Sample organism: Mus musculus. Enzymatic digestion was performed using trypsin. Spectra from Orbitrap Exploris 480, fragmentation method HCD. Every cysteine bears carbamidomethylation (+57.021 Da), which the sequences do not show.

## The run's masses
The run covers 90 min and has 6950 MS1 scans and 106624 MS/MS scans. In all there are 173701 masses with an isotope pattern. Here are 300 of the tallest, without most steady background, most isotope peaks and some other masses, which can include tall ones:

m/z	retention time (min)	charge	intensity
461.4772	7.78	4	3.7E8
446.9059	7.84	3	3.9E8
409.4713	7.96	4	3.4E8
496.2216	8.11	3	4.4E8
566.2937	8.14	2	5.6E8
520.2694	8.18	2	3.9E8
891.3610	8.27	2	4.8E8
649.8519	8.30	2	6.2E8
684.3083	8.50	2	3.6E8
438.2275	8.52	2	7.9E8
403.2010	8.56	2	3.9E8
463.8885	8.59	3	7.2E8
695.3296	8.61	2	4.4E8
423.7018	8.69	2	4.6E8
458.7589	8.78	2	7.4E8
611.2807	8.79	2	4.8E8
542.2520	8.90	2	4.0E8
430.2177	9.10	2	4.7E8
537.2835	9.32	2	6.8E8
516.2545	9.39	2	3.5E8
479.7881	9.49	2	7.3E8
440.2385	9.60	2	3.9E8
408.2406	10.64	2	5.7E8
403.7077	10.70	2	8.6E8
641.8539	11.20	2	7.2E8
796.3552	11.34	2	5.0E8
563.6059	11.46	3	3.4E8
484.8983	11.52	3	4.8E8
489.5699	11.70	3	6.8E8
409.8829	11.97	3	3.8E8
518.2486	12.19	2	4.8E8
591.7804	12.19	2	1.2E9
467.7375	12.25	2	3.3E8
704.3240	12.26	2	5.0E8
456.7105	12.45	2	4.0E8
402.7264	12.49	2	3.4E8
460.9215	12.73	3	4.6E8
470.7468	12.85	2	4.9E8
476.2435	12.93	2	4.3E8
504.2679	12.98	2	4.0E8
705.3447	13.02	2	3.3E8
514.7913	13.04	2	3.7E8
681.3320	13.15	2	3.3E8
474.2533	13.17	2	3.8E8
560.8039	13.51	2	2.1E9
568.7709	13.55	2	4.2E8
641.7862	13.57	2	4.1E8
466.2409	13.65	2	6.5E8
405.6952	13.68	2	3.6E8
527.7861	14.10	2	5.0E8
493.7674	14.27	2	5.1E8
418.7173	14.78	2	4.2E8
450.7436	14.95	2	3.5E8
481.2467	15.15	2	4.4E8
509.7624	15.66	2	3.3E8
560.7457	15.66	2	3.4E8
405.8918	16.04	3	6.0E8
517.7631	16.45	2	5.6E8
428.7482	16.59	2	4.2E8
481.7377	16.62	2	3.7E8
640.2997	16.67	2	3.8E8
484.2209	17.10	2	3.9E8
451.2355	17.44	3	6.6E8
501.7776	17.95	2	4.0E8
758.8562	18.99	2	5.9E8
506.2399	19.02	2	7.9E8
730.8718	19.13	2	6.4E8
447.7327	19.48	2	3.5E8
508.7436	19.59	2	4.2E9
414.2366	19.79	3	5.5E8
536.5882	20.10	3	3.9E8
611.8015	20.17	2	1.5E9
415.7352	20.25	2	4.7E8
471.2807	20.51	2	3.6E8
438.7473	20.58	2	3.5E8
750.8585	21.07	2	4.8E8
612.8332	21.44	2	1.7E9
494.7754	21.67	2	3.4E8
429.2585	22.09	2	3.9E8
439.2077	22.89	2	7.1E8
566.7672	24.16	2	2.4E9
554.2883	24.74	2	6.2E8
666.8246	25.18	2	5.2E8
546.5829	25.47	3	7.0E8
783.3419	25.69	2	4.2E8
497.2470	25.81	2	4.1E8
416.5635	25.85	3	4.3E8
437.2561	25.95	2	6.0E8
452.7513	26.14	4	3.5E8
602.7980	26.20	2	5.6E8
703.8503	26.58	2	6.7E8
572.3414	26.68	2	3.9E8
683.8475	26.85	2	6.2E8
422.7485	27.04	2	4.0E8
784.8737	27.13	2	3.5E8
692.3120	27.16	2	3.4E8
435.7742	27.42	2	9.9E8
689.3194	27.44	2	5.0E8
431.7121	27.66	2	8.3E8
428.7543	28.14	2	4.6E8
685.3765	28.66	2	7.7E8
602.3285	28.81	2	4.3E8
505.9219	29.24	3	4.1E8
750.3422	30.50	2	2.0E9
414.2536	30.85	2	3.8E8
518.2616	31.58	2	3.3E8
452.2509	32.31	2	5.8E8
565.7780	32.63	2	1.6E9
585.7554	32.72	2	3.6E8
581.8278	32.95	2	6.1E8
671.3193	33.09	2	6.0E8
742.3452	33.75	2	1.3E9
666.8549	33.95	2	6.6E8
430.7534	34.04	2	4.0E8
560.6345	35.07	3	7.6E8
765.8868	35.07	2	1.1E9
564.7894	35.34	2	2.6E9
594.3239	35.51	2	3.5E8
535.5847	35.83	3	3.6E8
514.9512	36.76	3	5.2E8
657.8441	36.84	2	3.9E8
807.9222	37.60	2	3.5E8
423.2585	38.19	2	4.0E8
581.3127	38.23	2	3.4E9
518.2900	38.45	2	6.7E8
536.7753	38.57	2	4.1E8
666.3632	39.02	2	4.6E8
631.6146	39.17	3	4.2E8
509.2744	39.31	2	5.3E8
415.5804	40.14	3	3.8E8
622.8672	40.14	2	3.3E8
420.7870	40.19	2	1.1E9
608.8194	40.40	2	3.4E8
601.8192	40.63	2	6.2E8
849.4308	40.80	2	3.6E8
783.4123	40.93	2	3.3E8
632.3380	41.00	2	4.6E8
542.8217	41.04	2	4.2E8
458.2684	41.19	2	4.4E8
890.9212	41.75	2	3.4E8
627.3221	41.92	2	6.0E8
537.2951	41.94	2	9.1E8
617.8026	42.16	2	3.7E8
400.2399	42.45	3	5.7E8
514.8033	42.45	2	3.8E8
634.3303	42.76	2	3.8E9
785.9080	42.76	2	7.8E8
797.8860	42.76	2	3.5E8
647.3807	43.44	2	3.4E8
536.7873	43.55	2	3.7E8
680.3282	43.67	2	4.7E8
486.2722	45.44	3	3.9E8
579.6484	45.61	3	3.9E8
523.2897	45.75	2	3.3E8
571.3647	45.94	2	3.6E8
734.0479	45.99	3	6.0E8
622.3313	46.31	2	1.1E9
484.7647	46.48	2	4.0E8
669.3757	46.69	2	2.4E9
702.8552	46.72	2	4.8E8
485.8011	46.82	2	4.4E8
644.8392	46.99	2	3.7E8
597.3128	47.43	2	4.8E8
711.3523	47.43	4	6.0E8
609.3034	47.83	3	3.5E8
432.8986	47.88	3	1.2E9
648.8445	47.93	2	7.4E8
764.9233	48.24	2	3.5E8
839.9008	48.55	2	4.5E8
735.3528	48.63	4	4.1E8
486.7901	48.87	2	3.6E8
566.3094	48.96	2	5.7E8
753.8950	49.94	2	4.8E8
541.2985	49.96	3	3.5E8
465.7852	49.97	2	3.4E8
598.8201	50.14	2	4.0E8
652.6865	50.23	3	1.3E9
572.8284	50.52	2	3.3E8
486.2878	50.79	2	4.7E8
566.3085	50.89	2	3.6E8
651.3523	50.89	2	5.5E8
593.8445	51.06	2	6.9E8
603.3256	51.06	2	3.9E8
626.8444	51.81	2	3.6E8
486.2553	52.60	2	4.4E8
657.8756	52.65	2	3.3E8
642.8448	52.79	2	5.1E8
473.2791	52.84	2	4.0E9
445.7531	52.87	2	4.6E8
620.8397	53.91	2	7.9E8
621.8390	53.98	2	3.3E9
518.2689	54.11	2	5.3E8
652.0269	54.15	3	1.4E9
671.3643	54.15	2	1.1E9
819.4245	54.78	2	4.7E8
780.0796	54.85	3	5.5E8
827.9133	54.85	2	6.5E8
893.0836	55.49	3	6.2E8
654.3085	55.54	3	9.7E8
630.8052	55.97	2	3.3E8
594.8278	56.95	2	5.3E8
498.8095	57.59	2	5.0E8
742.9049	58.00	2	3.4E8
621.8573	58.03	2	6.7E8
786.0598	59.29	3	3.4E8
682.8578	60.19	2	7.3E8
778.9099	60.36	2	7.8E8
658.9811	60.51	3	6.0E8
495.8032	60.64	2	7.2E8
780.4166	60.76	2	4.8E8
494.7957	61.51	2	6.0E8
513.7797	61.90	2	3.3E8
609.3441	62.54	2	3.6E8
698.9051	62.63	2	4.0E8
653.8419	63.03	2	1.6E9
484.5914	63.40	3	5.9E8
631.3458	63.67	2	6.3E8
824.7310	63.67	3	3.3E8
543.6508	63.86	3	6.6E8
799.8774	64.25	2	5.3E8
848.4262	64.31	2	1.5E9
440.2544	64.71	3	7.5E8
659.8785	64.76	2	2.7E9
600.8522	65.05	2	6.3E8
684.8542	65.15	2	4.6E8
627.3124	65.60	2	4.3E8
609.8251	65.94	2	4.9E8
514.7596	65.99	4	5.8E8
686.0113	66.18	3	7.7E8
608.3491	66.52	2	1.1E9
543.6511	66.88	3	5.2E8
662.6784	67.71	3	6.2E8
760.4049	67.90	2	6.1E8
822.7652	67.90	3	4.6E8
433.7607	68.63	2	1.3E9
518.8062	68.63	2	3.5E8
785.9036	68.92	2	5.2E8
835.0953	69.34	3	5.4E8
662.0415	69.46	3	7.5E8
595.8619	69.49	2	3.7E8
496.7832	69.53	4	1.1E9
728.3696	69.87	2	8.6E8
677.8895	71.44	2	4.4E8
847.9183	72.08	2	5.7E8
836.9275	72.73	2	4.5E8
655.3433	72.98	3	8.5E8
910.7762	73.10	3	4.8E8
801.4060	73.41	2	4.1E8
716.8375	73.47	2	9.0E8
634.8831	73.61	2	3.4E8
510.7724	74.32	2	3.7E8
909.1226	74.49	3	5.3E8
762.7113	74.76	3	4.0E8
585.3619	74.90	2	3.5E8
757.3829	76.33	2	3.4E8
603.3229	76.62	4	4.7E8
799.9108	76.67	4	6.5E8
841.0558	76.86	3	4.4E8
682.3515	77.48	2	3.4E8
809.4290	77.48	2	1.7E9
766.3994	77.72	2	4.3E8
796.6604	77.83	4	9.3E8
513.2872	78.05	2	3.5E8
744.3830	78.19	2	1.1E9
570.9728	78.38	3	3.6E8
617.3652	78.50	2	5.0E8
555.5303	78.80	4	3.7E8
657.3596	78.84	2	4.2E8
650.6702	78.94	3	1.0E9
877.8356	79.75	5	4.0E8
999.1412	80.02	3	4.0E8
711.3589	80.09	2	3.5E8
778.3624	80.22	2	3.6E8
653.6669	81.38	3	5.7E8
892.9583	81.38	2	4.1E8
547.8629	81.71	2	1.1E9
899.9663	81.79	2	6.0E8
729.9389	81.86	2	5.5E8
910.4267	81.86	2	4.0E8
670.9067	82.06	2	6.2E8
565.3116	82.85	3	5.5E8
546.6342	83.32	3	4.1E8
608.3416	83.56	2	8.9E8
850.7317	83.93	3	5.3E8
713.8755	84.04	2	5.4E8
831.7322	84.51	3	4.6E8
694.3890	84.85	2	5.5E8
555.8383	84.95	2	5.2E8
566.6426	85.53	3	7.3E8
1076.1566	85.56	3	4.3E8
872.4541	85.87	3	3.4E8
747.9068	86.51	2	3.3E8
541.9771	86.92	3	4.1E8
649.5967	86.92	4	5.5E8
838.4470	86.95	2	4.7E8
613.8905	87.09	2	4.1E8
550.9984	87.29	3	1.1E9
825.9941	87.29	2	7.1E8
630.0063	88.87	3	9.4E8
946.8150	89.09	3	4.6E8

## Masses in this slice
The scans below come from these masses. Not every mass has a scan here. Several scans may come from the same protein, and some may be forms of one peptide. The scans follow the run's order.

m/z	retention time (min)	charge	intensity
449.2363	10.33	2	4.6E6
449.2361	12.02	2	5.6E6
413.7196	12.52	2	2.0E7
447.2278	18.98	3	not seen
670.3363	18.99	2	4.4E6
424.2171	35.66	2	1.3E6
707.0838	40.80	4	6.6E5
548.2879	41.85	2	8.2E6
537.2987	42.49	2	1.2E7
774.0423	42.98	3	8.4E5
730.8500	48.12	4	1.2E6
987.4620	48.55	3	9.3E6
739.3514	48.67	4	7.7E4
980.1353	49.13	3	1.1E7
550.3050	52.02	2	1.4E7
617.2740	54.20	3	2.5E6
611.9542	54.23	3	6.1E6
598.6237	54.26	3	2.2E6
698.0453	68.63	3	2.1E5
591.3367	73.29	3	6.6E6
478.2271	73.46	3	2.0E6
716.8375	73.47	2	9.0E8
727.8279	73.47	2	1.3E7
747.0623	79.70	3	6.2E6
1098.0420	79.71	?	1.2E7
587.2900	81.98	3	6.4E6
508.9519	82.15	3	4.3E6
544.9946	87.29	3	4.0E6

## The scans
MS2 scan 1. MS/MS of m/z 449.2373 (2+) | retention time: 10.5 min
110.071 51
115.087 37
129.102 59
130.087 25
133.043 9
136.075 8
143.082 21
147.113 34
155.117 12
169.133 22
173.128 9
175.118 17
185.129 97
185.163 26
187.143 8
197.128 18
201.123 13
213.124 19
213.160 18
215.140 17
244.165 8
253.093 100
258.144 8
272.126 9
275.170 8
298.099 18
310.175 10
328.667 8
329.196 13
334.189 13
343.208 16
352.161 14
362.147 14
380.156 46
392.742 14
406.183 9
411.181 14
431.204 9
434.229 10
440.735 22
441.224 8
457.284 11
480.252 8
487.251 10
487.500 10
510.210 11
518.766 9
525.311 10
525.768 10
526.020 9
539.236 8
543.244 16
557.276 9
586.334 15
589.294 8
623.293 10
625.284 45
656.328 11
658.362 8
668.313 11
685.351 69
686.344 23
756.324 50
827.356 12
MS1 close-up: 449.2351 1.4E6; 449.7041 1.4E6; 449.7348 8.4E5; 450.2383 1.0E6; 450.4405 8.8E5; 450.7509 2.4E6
Annotated peaks:
110.07	immonium H
129.10	y1-H2O
130.09	y1-NH3
133.04	immonium C(cam)
147.11	y1
185.13	a2
213.12	b2
258.14	y2-NH3
275.17	y2
411.18	CHL internal
510.21	b4
525.31	y4
539.24	CHLQ internal
623.29	b5
668.31	y5-NH3
Possible peptides:
1. [Delta:H(2)C(2)]-SVCHLQK - 60%
2. other - 40%

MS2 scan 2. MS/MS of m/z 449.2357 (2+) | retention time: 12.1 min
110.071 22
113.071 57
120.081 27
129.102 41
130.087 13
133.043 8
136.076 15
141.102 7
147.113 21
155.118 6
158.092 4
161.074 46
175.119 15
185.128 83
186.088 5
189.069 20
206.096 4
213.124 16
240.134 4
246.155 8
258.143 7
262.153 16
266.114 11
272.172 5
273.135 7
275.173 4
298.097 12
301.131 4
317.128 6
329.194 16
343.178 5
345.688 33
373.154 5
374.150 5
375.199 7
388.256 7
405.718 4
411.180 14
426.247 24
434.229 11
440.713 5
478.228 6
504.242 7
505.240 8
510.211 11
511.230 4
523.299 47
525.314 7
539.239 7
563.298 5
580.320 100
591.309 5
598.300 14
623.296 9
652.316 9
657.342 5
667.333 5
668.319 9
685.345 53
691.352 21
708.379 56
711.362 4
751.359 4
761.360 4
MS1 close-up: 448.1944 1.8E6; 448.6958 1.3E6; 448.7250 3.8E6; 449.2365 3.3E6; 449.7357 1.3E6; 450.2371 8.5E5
Annotated peaks:
110.07	immonium H
129.10	y1-H2O
130.09	y1-NH3
133.04	immonium C(cam)
147.11	y1
185.13	a2
213.12	b2
258.14	y2-NH3
275.17	y2
343.18	y5^2+
373.15	b3
388.26	y3
411.18	CHL internal
510.21	b4
525.31	y4
539.24	CHLQ internal
623.30	b5
668.32	y5-NH3
685.35	y5
751.36	b6
Possible peptides:
1. [Delta:H(2)C(2)]-SVCHLQK - 35%
2. other - 65%

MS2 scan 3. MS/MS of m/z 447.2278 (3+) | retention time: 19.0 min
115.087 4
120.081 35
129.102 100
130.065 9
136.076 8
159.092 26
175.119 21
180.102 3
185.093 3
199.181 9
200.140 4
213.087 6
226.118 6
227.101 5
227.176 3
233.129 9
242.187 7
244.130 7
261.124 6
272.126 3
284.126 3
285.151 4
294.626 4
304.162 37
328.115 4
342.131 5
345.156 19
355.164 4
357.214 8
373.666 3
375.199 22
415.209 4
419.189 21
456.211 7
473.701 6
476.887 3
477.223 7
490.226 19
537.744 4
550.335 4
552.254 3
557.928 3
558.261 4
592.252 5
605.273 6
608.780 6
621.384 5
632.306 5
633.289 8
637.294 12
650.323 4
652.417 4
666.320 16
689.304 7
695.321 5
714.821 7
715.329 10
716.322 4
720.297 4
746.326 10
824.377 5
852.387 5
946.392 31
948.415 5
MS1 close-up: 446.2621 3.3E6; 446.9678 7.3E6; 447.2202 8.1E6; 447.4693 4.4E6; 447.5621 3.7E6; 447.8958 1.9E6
Annotated peaks:
120.08	immonium F
136.08	immonium Y
175.12	y1
304.16	y2
375.20	y3
490.23	y4
637.29	y5
852.39	y7
Possible peptides:
1. VKPYTNFDAER - 99%

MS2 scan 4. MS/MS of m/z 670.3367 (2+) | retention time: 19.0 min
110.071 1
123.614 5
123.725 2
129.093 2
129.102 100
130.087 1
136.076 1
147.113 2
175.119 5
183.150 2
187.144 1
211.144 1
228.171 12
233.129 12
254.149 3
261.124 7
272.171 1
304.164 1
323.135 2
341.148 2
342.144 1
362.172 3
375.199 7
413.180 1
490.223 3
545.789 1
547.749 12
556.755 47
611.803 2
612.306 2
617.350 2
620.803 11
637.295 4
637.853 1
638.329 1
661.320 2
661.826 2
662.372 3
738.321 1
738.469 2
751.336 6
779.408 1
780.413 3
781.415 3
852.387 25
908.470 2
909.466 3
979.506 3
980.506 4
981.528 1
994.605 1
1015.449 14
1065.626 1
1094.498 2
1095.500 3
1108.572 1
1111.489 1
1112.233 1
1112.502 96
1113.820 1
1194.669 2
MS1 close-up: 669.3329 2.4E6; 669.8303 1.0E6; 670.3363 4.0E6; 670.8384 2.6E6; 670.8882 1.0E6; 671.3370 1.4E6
Same neutral mass as scan 3, at another charge and at about the same time. Recurring here: scan 3's y1, y2, y3, y4, y5 and y7.
Annotated peaks:
136.08	immonium Y
175.12	y1
211.14	b2-NH3
228.17	b2
233.13	PY-CO internal
261.12	PY internal
304.16	y2
362.17	PYT internal
375.20	y3
490.22	y4
547.75	y9-H2O^2+
556.76	y9^2+
611.80	y10-H2O^2+
612.31	y10-H2O^2+ iso1
620.80	y10^2+
637.30	y5
661.83	precursor-NH3^2+
751.34	y6
852.39	y7
1015.45	y8
1094.50	y9-H2O
1112.50	y9
Possible peptides:
1. VKPYTNFDAER - 99%

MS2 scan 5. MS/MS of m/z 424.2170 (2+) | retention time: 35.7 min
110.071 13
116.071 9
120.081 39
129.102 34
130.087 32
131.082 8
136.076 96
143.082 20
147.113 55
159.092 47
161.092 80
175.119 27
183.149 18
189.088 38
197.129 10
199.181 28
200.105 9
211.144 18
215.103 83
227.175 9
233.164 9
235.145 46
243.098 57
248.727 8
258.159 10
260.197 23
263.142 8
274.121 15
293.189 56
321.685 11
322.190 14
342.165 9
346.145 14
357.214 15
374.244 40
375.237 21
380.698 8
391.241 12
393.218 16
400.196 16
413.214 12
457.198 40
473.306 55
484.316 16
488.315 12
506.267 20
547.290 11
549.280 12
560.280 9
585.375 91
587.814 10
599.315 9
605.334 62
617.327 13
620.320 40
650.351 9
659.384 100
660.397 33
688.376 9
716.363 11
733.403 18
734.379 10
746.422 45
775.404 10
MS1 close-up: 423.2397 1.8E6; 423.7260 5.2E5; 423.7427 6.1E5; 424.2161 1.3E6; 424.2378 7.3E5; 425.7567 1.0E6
Annotated peaks:
129.10	y1-H2O
130.09	y1-NH3
147.11	y1
215.10	a2
243.10	b2
260.20	y2
342.17	b3
346.15	VDM internal
391.24	y3
457.20	b4
506.27	y4
605.33	y5
716.36	y6-H2O
734.38	y6
Possible peptides:
1. [Delta:H(2)C(2)]-SEVDMLK - 85%
2. other - 15%

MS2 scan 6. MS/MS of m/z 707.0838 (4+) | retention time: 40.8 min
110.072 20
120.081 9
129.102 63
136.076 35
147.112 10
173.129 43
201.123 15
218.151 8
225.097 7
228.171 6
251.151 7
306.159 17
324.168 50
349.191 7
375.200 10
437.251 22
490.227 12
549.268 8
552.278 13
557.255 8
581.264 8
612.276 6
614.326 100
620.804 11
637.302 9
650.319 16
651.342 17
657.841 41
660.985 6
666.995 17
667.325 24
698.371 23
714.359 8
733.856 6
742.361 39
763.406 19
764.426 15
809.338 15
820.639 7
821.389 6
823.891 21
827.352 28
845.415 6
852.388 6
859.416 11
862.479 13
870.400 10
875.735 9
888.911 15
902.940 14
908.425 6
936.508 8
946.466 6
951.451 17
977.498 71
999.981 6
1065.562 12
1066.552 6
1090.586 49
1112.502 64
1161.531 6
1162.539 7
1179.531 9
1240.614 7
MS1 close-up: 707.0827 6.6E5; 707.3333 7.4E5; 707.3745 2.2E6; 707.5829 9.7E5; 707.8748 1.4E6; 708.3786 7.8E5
Relative to scan 3, this peptide measures about 1485.64 Da heavier. Shared peaks include that scan's y3, y4, y5 and y7.
Annotated peaks:
110.07	immonium H
120.08	immonium F
136.08	immonium Y
173.13	a2
201.12	b2
375.20	y3
490.23	y4
581.26	b12-H2O^2+
620.80	y10^2+
637.30	y5
667.00	y18^3+
667.33	y18^3+ iso1
733.86	y13-NH3^2+
742.36	y13^2+
809.34	b8-H2O
823.89	y14^2+
827.35	b8
852.39	y7
859.42	y15^2+
875.74	y24^3+
902.94	y16^2+
951.45	y17^2+
999.98	y18^2+
1112.50	y9
1161.53	b12-H2O
1162.54	y21^2+
1179.53	b12
1240.61	y10
Possible peptides:
1. SLEGDHSTPPSAYGSVKPYTNFDAER - 99%

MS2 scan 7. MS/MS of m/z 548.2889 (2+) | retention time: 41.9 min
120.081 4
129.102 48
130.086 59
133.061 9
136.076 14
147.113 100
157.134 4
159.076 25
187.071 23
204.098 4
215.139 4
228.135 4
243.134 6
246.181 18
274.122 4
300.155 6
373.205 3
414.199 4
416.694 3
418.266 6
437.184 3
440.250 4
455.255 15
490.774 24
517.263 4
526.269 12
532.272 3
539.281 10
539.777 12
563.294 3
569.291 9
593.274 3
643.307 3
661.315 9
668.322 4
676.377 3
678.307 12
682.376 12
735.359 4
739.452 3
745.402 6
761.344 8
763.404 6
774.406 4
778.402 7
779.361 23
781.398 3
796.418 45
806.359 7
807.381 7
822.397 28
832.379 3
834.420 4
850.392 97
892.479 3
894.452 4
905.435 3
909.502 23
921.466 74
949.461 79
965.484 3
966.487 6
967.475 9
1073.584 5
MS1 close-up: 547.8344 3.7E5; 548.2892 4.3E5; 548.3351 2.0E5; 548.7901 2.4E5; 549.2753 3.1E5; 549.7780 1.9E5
Annotated peaks:
129.10	y1-H2O
130.09	y1-NH3
147.11	y1
159.08	a2
187.07	b2
228.14	LN internal
246.18	y2
300.16	b3
414.20	b4
418.27	y4
455.26	y8^2+
490.77	y9^2+
539.28	precursor-H2O^2+
539.78	precursor-NH3^2+
569.29	y5
678.31	b6
682.38	y6
761.34	b7-H2O
778.40	y7-H2O
779.36	b7
796.42	y7
822.40	a8
832.38	b8-H2O
850.39	b8
892.48	y8-NH3
909.50	y8
921.47	a9
949.46	b9
Possible peptides:
1. DALNIETAVK with a sodium ion in place of a proton (+21.982 Da); the site is not settled - 90%

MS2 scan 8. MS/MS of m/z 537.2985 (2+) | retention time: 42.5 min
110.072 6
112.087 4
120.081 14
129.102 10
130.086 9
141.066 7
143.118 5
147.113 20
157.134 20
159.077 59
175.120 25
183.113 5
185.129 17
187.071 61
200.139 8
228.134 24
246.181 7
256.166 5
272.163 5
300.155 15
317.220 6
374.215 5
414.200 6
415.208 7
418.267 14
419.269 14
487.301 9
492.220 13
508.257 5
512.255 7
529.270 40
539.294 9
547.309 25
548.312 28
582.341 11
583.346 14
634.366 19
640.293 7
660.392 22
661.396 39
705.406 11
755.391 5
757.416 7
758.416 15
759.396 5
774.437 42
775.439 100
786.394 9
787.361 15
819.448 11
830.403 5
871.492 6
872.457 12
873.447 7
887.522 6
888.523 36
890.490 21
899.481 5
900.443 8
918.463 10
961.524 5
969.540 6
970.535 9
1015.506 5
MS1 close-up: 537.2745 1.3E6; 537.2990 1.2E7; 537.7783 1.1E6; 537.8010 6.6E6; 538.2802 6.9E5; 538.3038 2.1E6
Relative to scan 7, this peptide measures about 21.98 Da lighter. The peaks in common include that scan's b2, b3, b4, y1, y2 and y4. Shifted by that mass: scan 7's y5 to 547.31, y6 to 660.39, y7 to 774.44, y8 to 887.52.
Annotated peaks:
129.10	y1-H2O
130.09	y1-NH3
147.11	y1
159.08	a2
187.07	b2
246.18	y2
272.16	a3
300.16	b3
317.22	y3
414.20	b4
418.27	y4
547.31	y5
660.39	y6
757.42	y7-NH3
774.44	y7
887.52	y8
Possible peptides:
1. DALNIETAVK - 99%

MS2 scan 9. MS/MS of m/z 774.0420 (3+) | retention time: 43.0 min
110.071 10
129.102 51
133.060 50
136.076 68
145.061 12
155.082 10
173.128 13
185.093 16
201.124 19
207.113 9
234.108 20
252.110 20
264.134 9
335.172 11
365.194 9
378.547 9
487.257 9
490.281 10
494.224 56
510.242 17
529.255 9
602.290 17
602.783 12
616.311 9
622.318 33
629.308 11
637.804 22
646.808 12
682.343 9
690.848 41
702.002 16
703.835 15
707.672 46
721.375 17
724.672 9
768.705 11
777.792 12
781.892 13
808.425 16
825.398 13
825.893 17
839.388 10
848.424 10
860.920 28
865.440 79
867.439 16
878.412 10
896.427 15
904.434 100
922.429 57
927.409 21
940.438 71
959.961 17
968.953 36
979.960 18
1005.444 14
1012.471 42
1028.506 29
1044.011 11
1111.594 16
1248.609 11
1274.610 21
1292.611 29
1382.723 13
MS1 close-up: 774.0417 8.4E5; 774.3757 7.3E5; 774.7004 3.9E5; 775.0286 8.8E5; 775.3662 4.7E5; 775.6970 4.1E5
Annotated peaks:
110.07	immonium H
133.06	y1
136.08	immonium Y
145.06	GS internal
173.13	a2
185.09	PS internal
201.12	b2
234.11	y2
494.22	y4
510.24	b10-H2O^2+
602.29	b12-H2O^2+
622.32	y5
637.80	b13-H2O^2+
646.81	b13^2+
690.85	y13^2+
808.43	y7
839.39	b8
848.42	y8-NH3
865.44	y8
922.43	b9-H2O
940.44	b9
1028.51	y9
1044.01	b20^2+
1274.61	b13-H2O
1292.61	b13
Possible peptides:
1. LSLEGDHSTPPSAYGSVKPYTN - 99%

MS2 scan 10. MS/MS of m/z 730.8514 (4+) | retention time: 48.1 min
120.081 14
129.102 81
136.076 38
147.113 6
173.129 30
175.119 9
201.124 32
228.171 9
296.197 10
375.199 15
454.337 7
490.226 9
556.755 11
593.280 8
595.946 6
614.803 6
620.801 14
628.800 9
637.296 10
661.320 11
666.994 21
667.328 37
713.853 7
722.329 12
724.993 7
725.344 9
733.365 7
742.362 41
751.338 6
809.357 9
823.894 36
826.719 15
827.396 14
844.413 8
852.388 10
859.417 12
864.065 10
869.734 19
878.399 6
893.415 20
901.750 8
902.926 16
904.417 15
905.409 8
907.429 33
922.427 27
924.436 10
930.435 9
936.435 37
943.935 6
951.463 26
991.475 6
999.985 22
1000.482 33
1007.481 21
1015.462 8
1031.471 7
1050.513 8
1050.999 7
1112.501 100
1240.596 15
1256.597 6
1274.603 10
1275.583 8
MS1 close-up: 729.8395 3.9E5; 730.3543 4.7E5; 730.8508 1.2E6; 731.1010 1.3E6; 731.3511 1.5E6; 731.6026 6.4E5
Annotated peaks: nothing assigned
Possible peptides: unknown

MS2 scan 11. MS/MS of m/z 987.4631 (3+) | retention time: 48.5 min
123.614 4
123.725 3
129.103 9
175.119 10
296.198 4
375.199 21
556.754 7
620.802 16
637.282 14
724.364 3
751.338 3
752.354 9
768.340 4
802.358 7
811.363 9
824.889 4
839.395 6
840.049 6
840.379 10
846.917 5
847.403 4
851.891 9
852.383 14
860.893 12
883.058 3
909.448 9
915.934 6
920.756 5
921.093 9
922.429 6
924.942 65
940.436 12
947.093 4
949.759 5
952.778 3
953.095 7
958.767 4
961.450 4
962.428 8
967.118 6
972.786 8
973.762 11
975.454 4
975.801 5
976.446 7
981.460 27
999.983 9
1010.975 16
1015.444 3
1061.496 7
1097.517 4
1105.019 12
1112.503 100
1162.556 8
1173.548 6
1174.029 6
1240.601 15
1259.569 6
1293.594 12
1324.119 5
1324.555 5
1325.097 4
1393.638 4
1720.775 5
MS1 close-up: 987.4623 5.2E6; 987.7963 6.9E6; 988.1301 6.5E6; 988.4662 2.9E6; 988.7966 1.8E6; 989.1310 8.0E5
Annotated peaks: nothing assigned
Possible peptides: unidentified

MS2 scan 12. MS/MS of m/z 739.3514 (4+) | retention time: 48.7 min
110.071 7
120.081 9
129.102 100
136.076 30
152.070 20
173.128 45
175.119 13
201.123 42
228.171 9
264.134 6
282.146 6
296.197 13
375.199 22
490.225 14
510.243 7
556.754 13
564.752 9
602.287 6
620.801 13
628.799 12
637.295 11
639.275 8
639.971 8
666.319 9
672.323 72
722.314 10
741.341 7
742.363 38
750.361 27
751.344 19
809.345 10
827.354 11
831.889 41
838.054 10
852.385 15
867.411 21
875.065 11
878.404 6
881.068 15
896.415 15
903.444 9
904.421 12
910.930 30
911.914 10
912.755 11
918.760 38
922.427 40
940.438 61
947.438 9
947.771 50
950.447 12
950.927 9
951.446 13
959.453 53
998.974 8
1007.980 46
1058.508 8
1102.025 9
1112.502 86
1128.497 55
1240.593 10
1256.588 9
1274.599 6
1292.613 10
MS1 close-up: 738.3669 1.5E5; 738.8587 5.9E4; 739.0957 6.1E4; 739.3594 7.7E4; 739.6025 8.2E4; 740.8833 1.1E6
Against scan 6, the neutral mass is about 129.07 Da heavier. Shared peaks include scan 6's y3, y4, y5 and y7. Moved by the same mass, divided by the ion's charge: that scan's y24^3+ to 918.76 (y25^3+ here).
Annotated peaks:
110.07	immonium H
120.08	immonium F
136.08	immonium Y
173.13	a2
175.12	y1
201.12	b2
228.17	VK internal
264.13	PPS-H2O internal
282.15	PPS internal
296.20	b3-H2O
375.20	y3
490.23	y4
510.24	b10-H2O^2+
564.75	y9^2+
602.29	b12-H2O^2+
628.80	y10^2+
637.30	y5
639.28	P[Oxidation]YTNF internal
639.97	y17^3+
672.32	y18^3+
750.36	y13^2+
751.34	y6
831.89	y14^2+
838.05	y23^3+
852.39	y7
867.41	y15^2+
881.07	y24^3+
910.93	y16^2+
918.76	y25^3+
922.43	b9-H2O
940.44	b9
947.77	y26^3+
950.45	y17-H2O^2+
959.45	y17^2+
998.97	y18-H2O^2+
1007.98	y18^2+
1058.51	y19^2+
1102.03	y20^2+
1128.50	y9
1256.59	y10
1274.60	b13-H2O
1292.61	b13
Possible peptides:
1. LSLEGDHSTPPSAYGSVKP[Oxidation]YTNFDAER - 55%
2. other - 45%

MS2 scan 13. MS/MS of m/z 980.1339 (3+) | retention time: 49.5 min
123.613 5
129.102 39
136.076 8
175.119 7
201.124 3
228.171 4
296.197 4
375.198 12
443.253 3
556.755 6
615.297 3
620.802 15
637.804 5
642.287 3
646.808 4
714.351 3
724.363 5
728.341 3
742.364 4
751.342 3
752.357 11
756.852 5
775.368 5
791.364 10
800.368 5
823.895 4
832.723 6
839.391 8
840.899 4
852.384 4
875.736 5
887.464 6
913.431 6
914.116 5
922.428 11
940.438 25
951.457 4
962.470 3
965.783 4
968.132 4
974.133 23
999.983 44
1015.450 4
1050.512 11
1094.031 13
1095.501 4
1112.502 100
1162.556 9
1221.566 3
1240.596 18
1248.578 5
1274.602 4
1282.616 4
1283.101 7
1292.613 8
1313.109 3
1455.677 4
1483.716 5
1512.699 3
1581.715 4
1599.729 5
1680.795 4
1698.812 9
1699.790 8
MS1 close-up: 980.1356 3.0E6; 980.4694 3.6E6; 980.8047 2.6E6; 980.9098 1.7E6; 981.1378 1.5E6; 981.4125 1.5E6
Against scan 6, this peptide measures about 113.07 Da heavier. Recurring here: scan 6's y10, y10^2+, y13^2+, y14^2+, y17^2+, y18^2+, y21^2+ and y24^3+. Moved by the same mass: scan 6's b8 to 940.44 (b9 here), b12 to 1292.61 (b13 here).
Annotated peaks:
136.08	immonium Y
175.12	y1
201.12	b2
228.17	VK internal
296.20	b3-H2O
375.20	y3
443.25	b4
556.76	y9^2+
615.30	b6
620.80	y10^2+
637.80	b13-H2O^2+
646.81	b13^2+
724.36	a7
728.34	b14^2+
742.36	y13^2+
751.34	y6
752.36	b7
756.85	b15^2+
791.36	b16-H2O^2+
800.37	b16^2+
823.90	y14^2+
839.39	b8
840.90	b17-H2O^2+
852.38	y7
875.74	y24^3+
913.43	y25^3+
922.43	b9-H2O
940.44	b9
951.46	y17^2+
962.47	b19^2+
974.13	precursor-H2O^3+
999.98	y18^2+
1015.45	y8
1050.51	y19^2+
1094.03	y20^2+
1112.50	y9
1162.56	y21^2+
1221.57	b12
1240.60	y10
1248.58	y23^2+
1274.60	b13-H2O
1292.61	b13
1313.11	y24^2+
1455.68	b14
1483.72	y13
1512.70	b15
1581.72	b16-H2O
1599.73	b16
1680.80	b17-H2O
1698.81	b17
Possible peptides:
1. LSLEGDHSTPPSAYGSVKPYTNFDAER - 99%

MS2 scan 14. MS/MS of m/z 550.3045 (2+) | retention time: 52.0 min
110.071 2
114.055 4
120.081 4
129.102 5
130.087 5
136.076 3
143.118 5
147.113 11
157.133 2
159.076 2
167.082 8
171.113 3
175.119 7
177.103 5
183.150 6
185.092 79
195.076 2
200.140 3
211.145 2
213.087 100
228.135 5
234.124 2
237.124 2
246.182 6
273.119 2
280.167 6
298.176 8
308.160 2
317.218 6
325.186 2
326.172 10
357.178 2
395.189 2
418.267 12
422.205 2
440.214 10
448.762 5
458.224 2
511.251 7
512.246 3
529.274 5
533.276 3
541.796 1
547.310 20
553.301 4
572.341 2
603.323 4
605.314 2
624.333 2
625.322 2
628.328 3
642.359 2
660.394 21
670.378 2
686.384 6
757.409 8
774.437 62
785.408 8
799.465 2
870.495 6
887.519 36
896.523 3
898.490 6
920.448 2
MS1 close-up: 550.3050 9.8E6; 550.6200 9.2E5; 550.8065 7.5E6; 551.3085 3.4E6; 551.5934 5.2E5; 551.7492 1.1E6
Against scan 8, the neutral mass is about 26.01 Da heavier. Recurring here: scan 8's y1, y2, y3, y4, y5, y6, y7 and y8. Shifted by that mass: scan 8's b2 to 213.09, b3 to 326.17, b4 to 440.21.
Annotated peaks:
114.06	a1
129.10	y1-H2O
130.09	y1-NH3
143.12	AV-CO internal
147.11	y1
171.11	AV internal
185.09	a2
195.08	b2-H2O
200.14	LN-CO internal
213.09	b2
228.14	LN internal
246.18	y2
298.18	a3
308.16	b3-H2O
317.22	y3
326.17	b3
357.18	NIE internal
418.27	y4
422.21	b4-H2O
440.21	b4
458.22	NIET internal
541.80	precursor-NH3^2+
547.31	y5
553.30	b5
660.39	y6
757.41	y7-NH3
774.44	y7
870.50	y8-NH3
887.52	y8
Possible peptides:
1. [Delta:H(2)C(2)]-DALNIETAVK - 75%
2. other - 25%

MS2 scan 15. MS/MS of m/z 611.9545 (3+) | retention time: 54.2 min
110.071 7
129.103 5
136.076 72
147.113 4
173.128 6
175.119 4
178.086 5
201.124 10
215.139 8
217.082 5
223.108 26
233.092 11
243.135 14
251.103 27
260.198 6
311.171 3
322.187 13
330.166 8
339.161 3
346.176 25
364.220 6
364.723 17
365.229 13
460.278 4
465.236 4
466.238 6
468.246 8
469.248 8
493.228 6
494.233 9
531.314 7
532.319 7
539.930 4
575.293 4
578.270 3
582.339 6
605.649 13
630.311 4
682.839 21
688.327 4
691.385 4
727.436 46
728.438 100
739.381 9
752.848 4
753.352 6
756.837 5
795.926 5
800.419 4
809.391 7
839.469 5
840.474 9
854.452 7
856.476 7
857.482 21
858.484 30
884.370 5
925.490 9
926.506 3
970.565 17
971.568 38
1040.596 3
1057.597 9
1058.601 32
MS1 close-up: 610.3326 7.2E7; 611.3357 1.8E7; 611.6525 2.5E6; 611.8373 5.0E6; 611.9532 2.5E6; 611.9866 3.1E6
Annotated peaks:
175.12	y1
217.08	b2
322.19	y2
330.17	b3
494.23	y4
539.93	y14^3+
578.27	y15^3+
688.33	y12^2+
752.85	y13^2+
753.35	y13^2+ iso1
756.84	b14^2+
809.39	y14^2+
884.37	y8
Possible peptides:
1. TDLEKDIISDTSGDFR and a sodium ion in place of a proton (+21.982 Da), position not fixed by the fragments - 40%
2. other - 60%

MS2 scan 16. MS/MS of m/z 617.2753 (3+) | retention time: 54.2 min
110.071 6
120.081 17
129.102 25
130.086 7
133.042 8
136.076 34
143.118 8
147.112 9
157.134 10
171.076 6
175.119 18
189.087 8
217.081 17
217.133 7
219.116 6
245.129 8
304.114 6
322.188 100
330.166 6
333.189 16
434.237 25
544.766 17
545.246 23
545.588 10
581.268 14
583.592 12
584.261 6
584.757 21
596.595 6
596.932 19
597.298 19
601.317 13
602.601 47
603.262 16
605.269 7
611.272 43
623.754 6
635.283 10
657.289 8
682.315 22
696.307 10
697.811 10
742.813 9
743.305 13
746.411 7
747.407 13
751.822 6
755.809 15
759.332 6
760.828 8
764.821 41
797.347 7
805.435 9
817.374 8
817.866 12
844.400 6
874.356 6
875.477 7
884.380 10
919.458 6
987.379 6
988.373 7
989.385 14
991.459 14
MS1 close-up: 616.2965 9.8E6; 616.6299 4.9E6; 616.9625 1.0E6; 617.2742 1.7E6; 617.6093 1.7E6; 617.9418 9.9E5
Annotated peaks:
120.08	immonium F
175.12	y1
189.09	a2
217.08	b2
304.11	SDT internal
322.19	y2
330.17	b3
581.27	y5
583.59	y15^3+
584.76	b10^2+
611.27	precursor-H2O^3+
623.75	y11-NH3^2+
635.28	b11^2+
682.32	y6
696.31	y12^2+
751.82	y13-H2O^2+
755.81	b14-H2O^2+
760.83	y13^2+
764.82	b14^2+
797.35	y7
817.37	y14^2+
884.38	y8
Possible peptides:
1. TDLEKDIISDTSGDFR and a calcium ion in place of two protons (+37.947 Da), position not fixed by the fragments - 90%

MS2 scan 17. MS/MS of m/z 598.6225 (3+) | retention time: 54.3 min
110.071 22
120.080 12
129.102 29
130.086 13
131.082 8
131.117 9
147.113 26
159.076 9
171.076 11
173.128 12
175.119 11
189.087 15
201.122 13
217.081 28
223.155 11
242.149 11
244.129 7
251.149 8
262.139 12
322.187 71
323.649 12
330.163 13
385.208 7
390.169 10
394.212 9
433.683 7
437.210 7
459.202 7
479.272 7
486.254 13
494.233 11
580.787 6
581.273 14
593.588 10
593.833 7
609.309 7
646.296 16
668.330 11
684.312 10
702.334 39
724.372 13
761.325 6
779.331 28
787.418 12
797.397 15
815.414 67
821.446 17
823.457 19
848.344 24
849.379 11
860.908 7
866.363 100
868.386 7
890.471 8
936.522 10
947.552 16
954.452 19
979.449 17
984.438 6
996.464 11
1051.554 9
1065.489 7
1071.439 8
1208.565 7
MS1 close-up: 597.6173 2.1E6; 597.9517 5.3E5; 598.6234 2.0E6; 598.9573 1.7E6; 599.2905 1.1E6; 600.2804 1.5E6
Against scan 16, the neutral mass is about 55.96 Da lighter. Recurring here: scan 16's b2, b3, y1, y2 and y5. Shifted by that mass, divided by the ion's charge: scan 16's y12^2+ to 668.33.
Annotated peaks:
120.08	immonium F
171.08	T[Dehydrated]S internal
173.13	IS-CO internal
175.12	y1
189.09	a2
201.12	IS internal
217.08	b2
244.13	KD internal
322.19	y2
323.65	y6-H2O^2+
330.16	b3
390.17	y7^2+
433.68	y8^2+
437.21	y3
459.20	b4
486.25	DLEK internal
494.23	y4
581.27	y5
646.30	y6-H2O
668.33	y12^2+
684.31	b6-H2O
702.33	b6
761.33	y7-H2O
779.33	y7
787.42	a7
797.40	b7-H2O
815.41	b7
848.34	y8-H2O
866.36	y8
979.45	y9
Possible peptides:
1. TDLEKDIISDT[Dehydrated]SGDFR - 75%
2. TDLEKDIISD[Dehydrated]TSGDFR - 15%
3. other - 10%
Too few site-determining ions to place the modification firmly.

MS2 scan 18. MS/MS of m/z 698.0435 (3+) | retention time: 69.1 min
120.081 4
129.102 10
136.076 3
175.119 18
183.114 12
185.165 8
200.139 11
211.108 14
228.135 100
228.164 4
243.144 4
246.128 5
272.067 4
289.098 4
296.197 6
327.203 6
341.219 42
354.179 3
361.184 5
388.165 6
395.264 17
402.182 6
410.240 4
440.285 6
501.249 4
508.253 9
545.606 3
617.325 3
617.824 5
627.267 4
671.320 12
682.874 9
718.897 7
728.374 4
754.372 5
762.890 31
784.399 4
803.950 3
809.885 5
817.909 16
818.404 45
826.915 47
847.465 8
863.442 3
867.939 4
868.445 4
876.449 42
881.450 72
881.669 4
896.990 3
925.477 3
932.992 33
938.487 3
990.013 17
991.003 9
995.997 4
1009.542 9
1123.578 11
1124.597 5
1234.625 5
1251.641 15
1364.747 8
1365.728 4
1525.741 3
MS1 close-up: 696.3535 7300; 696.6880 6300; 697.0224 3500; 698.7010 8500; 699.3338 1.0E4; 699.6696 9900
Annotated peaks:
120.08	immonium F
136.08	immonium Y
175.12	y1
200.14	a2
211.11	b2-NH3
228.14	b2
243.14	NK internal
289.10	QC internal
327.20	NLV internal
341.22	b3
361.18	y3
388.17	VQC internal
402.18	QCI internal
440.29	b4
501.25	LVQC internal
508.25	y4
617.33	y10-H2O^2+
671.32	y5
682.87	y11^2+
728.37	b6
754.37	y12-NH3^2+
762.89	y12^2+
784.40	y6
817.91	y13-H2O^2+
818.40	y13-NH3^2+
826.92	y13^2+
863.44	y7-H2O
867.94	y14-NH3^2+
868.45	y14-NH3^2+ iso1
876.45	y14^2+
881.45	y7
932.99	y15^2+
990.01	y16^2+
1009.54	y8
1123.58	y9
1234.63	y10-NH3
1251.64	y10
1364.75	y11
Possible peptides:
1. LNLVQCIQNKPLYFADR - 99%

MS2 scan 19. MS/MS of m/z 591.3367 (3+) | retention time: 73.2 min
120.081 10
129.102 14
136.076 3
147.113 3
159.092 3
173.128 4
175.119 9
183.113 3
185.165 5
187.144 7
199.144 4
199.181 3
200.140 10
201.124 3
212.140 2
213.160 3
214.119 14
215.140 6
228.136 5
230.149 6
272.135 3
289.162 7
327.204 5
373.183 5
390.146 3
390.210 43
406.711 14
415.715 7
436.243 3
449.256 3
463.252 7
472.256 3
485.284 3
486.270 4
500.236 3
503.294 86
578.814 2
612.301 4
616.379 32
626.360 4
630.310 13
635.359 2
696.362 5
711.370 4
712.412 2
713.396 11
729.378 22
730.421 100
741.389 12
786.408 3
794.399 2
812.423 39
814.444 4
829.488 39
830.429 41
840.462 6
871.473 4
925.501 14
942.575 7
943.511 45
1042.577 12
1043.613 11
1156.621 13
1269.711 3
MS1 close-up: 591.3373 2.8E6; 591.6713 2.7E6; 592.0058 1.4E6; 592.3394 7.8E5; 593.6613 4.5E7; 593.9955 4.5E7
Annotated peaks:
173.13	VT-CO internal
175.12	y1
183.11	VT-H2O internal
185.17	IV-CO internal
187.14	TI-CO internal
200.14	NI-CO internal
201.12	VT internal
212.14	b2-H2O
213.16	IV internal
214.12	VN internal
215.14	TI internal
228.14	NI internal
230.15	b2
272.14	y2-NH3
289.16	y2
327.20	IVN internal
373.18	y3-NH3
390.21	y3
406.71	b8-H2O^2+
415.72	b8^2+
463.25	b9-H2O^2+
472.26	b9^2+
485.28	y4-H2O
486.27	y4-NH3
503.29	y4
578.81	b11^2+
612.30	b6-H2O
616.38	y5
630.31	b6
635.36	b12^2+
711.37	b7-H2O
712.41	y6-H2O
713.40	y6-NH3
729.38	b7
730.42	y6
812.42	b8-H2O
829.49	y7
830.43	b8
925.50	b9-H2O
942.58	y8
943.51	b9
1042.58	b10
1043.61	y9
1156.62	b11
1269.71	b12
Possible peptides:
1. TKGVDEVTIVNILTNR - 95%

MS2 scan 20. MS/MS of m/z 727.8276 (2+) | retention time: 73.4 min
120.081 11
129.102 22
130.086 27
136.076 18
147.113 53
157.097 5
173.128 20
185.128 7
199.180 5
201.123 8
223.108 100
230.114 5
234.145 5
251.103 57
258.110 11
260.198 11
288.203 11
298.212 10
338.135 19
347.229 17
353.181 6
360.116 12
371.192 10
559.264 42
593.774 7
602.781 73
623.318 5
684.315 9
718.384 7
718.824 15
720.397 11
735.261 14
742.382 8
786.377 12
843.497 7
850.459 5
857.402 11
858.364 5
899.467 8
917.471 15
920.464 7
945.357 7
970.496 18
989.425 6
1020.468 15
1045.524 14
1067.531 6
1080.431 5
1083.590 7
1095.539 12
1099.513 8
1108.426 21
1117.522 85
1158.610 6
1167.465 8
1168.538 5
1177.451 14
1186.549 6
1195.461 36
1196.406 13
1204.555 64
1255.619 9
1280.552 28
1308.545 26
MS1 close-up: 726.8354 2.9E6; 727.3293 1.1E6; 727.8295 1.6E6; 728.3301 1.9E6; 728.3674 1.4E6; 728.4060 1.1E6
Annotated peaks:
129.10	y1-H2O
130.09	y1-NH3
136.08	immonium Y
147.11	y1
173.13	SI-CO internal
201.12	SI internal
223.11	a2
251.10	b2
260.20	y2
338.14	b3
347.23	y3
559.26	y9^2+
593.77	y10-H2O^2+
602.78	y10^2+
684.32	y11^2+
718.82	precursor-H2O^2+
720.40	y6
735.26	b6
857.40	y7
1020.47	y8
1080.43	a9
1099.51	y9-H2O
1108.43	b9
1117.52	y9
1167.47	a10
1177.45	b10-H2O
1186.55	y10-H2O
1195.46	b10
1204.56	y10
1280.55	a11
1308.55	b11
Possible peptides:
1. SYSPYDMLESIK plus a sodium ion in place of a proton (+21.982 Da), site not determined - 90%

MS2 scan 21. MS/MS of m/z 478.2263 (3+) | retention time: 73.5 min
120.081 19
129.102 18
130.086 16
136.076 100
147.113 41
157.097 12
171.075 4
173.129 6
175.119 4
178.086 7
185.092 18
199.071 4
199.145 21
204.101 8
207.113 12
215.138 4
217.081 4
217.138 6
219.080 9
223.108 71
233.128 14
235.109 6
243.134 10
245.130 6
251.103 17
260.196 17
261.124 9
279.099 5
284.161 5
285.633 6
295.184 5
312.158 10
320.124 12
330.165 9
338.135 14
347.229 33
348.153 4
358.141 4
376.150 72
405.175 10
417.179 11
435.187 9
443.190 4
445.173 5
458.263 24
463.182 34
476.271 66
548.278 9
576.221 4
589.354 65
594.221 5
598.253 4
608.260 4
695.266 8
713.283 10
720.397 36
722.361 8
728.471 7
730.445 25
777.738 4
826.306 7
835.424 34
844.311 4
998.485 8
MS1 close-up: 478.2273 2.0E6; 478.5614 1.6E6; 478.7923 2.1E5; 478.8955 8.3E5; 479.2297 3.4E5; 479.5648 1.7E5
Compared with scan 20, the neutral mass is about 21.98 Da lighter. Shared peaks include that scan's b2, b3, y1, y2, y3 and y6. Moved by the same mass, divided by the ion's charge: that scan's b6 to 713.28, y7 to 835.42, y8 to 998.49, y9^2+ to 548.28.
Annotated peaks:
129.10	y1-H2O
130.09	y1-NH3
136.08	immonium Y
147.11	y1
157.10	SP-CO internal
185.09	SP internal
199.07	ES-H2O internal
215.14	LE-CO internal
217.08	ES internal
217.14	ML-CO internal
223.11	a2
233.13	PY-CO internal
243.13	LE internal
245.13	ML internal
251.10	b2
260.20	y2
261.12	PY internal
279.10	YD internal
295.18	y5^2+
312.16	LES-H2O internal
320.12	b3-H2O
330.17	LES internal
338.14	b3
347.23	y3
348.15	YSP internal
376.15	PYD internal
417.18	b4-H2O
435.19	b4
458.26	y4-H2O
463.18	SPYD internal
476.27	y4
548.28	y9^2+
589.35	y5
598.25	b5
695.27	b6-H2O
713.28	b6
720.40	y6
826.31	b7-H2O
835.42	y7
844.31	b7
998.49	y8
Possible peptides:
1. SYSPYDMLESIK - 99%

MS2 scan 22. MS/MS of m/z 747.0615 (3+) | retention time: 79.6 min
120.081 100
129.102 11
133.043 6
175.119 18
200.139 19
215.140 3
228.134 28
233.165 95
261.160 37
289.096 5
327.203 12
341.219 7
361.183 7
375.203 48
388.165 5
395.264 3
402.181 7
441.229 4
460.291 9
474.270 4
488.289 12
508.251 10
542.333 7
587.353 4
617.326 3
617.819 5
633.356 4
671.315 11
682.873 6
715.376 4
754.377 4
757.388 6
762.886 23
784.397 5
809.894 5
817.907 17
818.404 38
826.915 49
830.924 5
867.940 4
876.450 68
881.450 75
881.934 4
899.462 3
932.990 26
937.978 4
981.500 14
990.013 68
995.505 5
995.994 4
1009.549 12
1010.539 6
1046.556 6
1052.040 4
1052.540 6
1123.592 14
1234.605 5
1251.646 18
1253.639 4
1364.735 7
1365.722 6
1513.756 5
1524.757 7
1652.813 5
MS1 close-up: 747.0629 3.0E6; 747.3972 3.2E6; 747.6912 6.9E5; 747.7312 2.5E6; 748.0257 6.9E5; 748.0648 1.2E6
Against scan 18, this peptide measures about 147.05 Da heavier. The peaks in common include scan 18's y10, y11, y11^2+, y12^2+, y13^2+, y14^2+, y15^2+ and y16^2+. Shifted by that mass: that scan's b4 to 587.35 (b5 here).
Annotated peaks:
120.08	immonium F
133.04	immonium C(cam)
175.12	y1
200.14	LN-CO internal
228.13	LN internal
233.17	a2
261.16	b2
289.10	QC internal
327.20	NLV internal
341.22	LNL internal
361.18	y3
375.20	b3
388.17	VQC internal
402.18	QCI internal
441.23	y7^2+
460.29	a4
488.29	b4
508.25	y4
587.35	b5
617.33	y10-H2O^2+
617.82	y10-NH3^2+
671.32	y5
682.87	y11^2+
754.38	y12-NH3^2+
762.89	y12^2+
784.40	y6
817.91	y13-H2O^2+
818.40	y13-NH3^2+
826.92	y13^2+
867.94	y14-NH3^2+
876.45	y14^2+
881.45	y7
932.99	y15^2+
981.50	y16-NH3^2+
990.01	y16^2+
1009.55	y8
1046.56	y17^2+
1123.59	y9
1251.65	y10
1364.74	y11
1524.76	y12
1652.81	y13
Possible peptides:
1. FLNLVQCIQNKPLYFADR - 99%

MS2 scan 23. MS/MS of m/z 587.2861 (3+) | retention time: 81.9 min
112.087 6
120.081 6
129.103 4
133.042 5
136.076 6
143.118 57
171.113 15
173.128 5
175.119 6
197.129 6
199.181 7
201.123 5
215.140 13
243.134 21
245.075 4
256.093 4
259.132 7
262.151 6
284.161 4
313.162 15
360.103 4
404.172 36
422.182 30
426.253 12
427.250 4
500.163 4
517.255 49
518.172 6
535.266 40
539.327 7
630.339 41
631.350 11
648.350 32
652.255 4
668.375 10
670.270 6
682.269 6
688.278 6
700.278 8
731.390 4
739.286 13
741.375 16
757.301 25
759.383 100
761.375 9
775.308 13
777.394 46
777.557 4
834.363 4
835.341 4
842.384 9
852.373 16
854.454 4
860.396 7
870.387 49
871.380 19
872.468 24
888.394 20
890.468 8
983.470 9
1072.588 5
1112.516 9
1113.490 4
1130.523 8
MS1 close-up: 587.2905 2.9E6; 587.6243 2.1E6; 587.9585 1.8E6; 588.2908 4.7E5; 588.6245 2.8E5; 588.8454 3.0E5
Annotated peaks:
112.09	immonium R-NH3
133.04	immonium C(cam)
143.12	a2
171.11	b2
173.13	SL-CO internal
175.12	y1
201.12	SL internal
215.14	IE-CO internal
243.13	IE internal
245.08	DE internal
259.13	y4^2+
360.10	DED internal
404.17	y3
517.26	y4
630.34	y5
670.27	b7-H2O
688.28	b7
741.38	y6-H2O
757.30	b8-H2O
759.38	y6
775.31	b8
854.45	y7-H2O
860.40	a9
870.39	b9-H2O
872.47	y7
888.39	b9
983.47	b10-H2O
1072.59	y9
1112.52	b11-H2O
1130.52	b11
Possible peptides:
1. GLGTDEDSLIEIICS[Dehydrated]R - 50%
2. GLGTDEDSLIE[Dehydrated]IICSR - 25%
3. other - 25%
Too few site-determining ions to place the modification firmly.

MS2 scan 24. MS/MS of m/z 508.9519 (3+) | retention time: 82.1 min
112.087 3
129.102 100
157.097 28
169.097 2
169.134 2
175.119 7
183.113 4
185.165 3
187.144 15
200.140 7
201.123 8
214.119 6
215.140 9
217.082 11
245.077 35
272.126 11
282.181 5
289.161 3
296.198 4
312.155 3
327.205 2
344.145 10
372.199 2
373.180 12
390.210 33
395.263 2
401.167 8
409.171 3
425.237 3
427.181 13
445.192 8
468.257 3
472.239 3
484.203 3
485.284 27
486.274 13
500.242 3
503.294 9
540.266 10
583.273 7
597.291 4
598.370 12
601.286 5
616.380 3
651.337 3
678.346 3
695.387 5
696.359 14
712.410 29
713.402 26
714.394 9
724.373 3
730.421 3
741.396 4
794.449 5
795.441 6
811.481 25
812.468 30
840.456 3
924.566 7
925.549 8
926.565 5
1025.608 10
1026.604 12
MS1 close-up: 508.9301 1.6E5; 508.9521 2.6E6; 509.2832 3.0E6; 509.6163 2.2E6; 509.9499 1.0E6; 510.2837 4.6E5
Annotated peaks: nothing assigned
Possible peptides: unidentified

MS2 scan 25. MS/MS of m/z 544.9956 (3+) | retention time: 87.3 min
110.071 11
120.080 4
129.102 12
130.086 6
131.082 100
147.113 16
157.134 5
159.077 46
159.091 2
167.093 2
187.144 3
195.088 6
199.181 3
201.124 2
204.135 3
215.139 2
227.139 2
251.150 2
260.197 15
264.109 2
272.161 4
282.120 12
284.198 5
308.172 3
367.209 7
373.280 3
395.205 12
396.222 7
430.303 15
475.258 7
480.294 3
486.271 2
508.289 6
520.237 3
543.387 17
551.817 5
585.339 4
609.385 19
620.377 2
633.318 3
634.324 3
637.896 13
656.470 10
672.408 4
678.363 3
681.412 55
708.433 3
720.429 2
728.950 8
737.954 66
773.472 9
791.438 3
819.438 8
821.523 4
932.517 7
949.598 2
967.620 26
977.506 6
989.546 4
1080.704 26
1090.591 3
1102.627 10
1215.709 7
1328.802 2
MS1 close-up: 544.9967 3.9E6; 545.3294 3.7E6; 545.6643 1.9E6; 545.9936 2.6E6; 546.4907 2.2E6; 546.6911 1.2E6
Annotated peaks:
110.07	immonium H
129.10	y1-H2O
130.09	y1-NH3
131.08	a2
147.11	y1
159.08	b2
167.09	GH-CO internal
187.14	y3^2+
195.09	GH internal
201.12	LS internal
251.15	HL internal
260.20	y2
264.11	SGH-H2O internal
272.16	b3
282.12	SGH internal
284.20	ILG internal
308.17	GHL internal
373.28	y3
395.21	LSGH internal
430.30	y4
543.39	y5
609.39	y11^2+
637.90	y12^2+
656.47	y6
672.41	y13-H2O^2+
681.41	y13^2+
728.95	y14-H2O^2+
737.95	y14^2+
773.47	y15^2+
967.62	y9
977.51	b10
1080.70	y10
1090.59	b11
Possible peptides:
1. SALSGHLET[Dehydrated]VILGLLK - 65%
2. SALSGHLE[Dehydrated]TVILGLLK - 25%
Too few site-determining ions to place the modification firmly.

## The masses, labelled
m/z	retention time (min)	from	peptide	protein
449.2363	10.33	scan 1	[Delta:H(2)C(2)]-SVCHLQK (uncertain)	Anxa2, if the peptide is right
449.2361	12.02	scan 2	[Delta:H(2)C(2)]-SVCHLQK (only a guess)	Anxa2, if the peptide is right
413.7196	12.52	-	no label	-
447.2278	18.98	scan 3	VKPYTNFDAER	Anxa2
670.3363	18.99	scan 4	VKPYTNFDAER	Anxa2
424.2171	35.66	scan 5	[Delta:H(2)C(2)]-SEVDMLK	Anxa2
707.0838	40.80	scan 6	SLEGDHSTPPSAYGSVKPYTNFDAER	Anxa2
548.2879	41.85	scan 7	DALNIETAVK + a sodium ion in place of a proton (+21.982 Da) (site open)	Anxa2
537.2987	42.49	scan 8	DALNIETAVK	Anxa2
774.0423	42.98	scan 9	LSLEGDHSTPPSAYGSVKPYTN	Anxa2
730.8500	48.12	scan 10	no label	-
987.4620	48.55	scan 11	no label	-
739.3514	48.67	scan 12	LSLEGDHSTPPSAYGSVKP[Oxidation]YTNFDAER (uncertain)	Anxa2, if the peptide is right
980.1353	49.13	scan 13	LSLEGDHSTPPSAYGSVKPYTNFDAER	Anxa2
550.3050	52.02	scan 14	[Delta:H(2)C(2)]-DALNIETAVK (uncertain)	Anxa2, if the peptide is right
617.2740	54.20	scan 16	TDLEKDIISDTSGDFR + a calcium ion in place of two protons (+37.947 Da) (site open)	Anxa2
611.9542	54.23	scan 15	TDLEKDIISDTSGDFR and a sodium ion in place of a proton (+21.982 Da), position not fixed by the fragments (only a guess)	Anxa2, if the peptide is right
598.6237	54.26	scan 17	TDLEKDIISDT[Dehydrated]SGDFR (site uncertain)	Anxa2
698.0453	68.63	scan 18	LNLVQCIQNKPLYFADR	Anxa2
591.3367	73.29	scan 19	TKGVDEVTIVNILTNR	Anxa2
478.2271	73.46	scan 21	SYSPYDMLESIK	Anxa2
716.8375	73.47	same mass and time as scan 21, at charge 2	SYSPYDMLESIK	Anxa2
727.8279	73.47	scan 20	SYSPYDMLESIK with a sodium ion in place of a proton (+21.982 Da); the site is not settled	Anxa2
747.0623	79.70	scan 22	FLNLVQCIQNKPLYFADR	Anxa2
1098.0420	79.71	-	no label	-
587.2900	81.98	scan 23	GLGTDEDSLIEIICS[Dehydrated]R (only a guess)	Anxa2, if the peptide is right
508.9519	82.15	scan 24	no label	-
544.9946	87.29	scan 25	SALSGHLET[Dehydrated]VILGLLK (site uncertain)	Anxa2

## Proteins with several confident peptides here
- Scans 3, 4, 5, 6, 7, 8, 9, 13, 16, 17, 18, 19, 20, 21, 22 and 25: 12 peptides of Annexin A2 (Anxa2, P07356). These scans cover residues 11-63, 89-104, 153-168, 234-245, 256-273 and 296-302 of its 339 residues. Scans 1, 2, 12, 14, 15 and 23 may belong here too.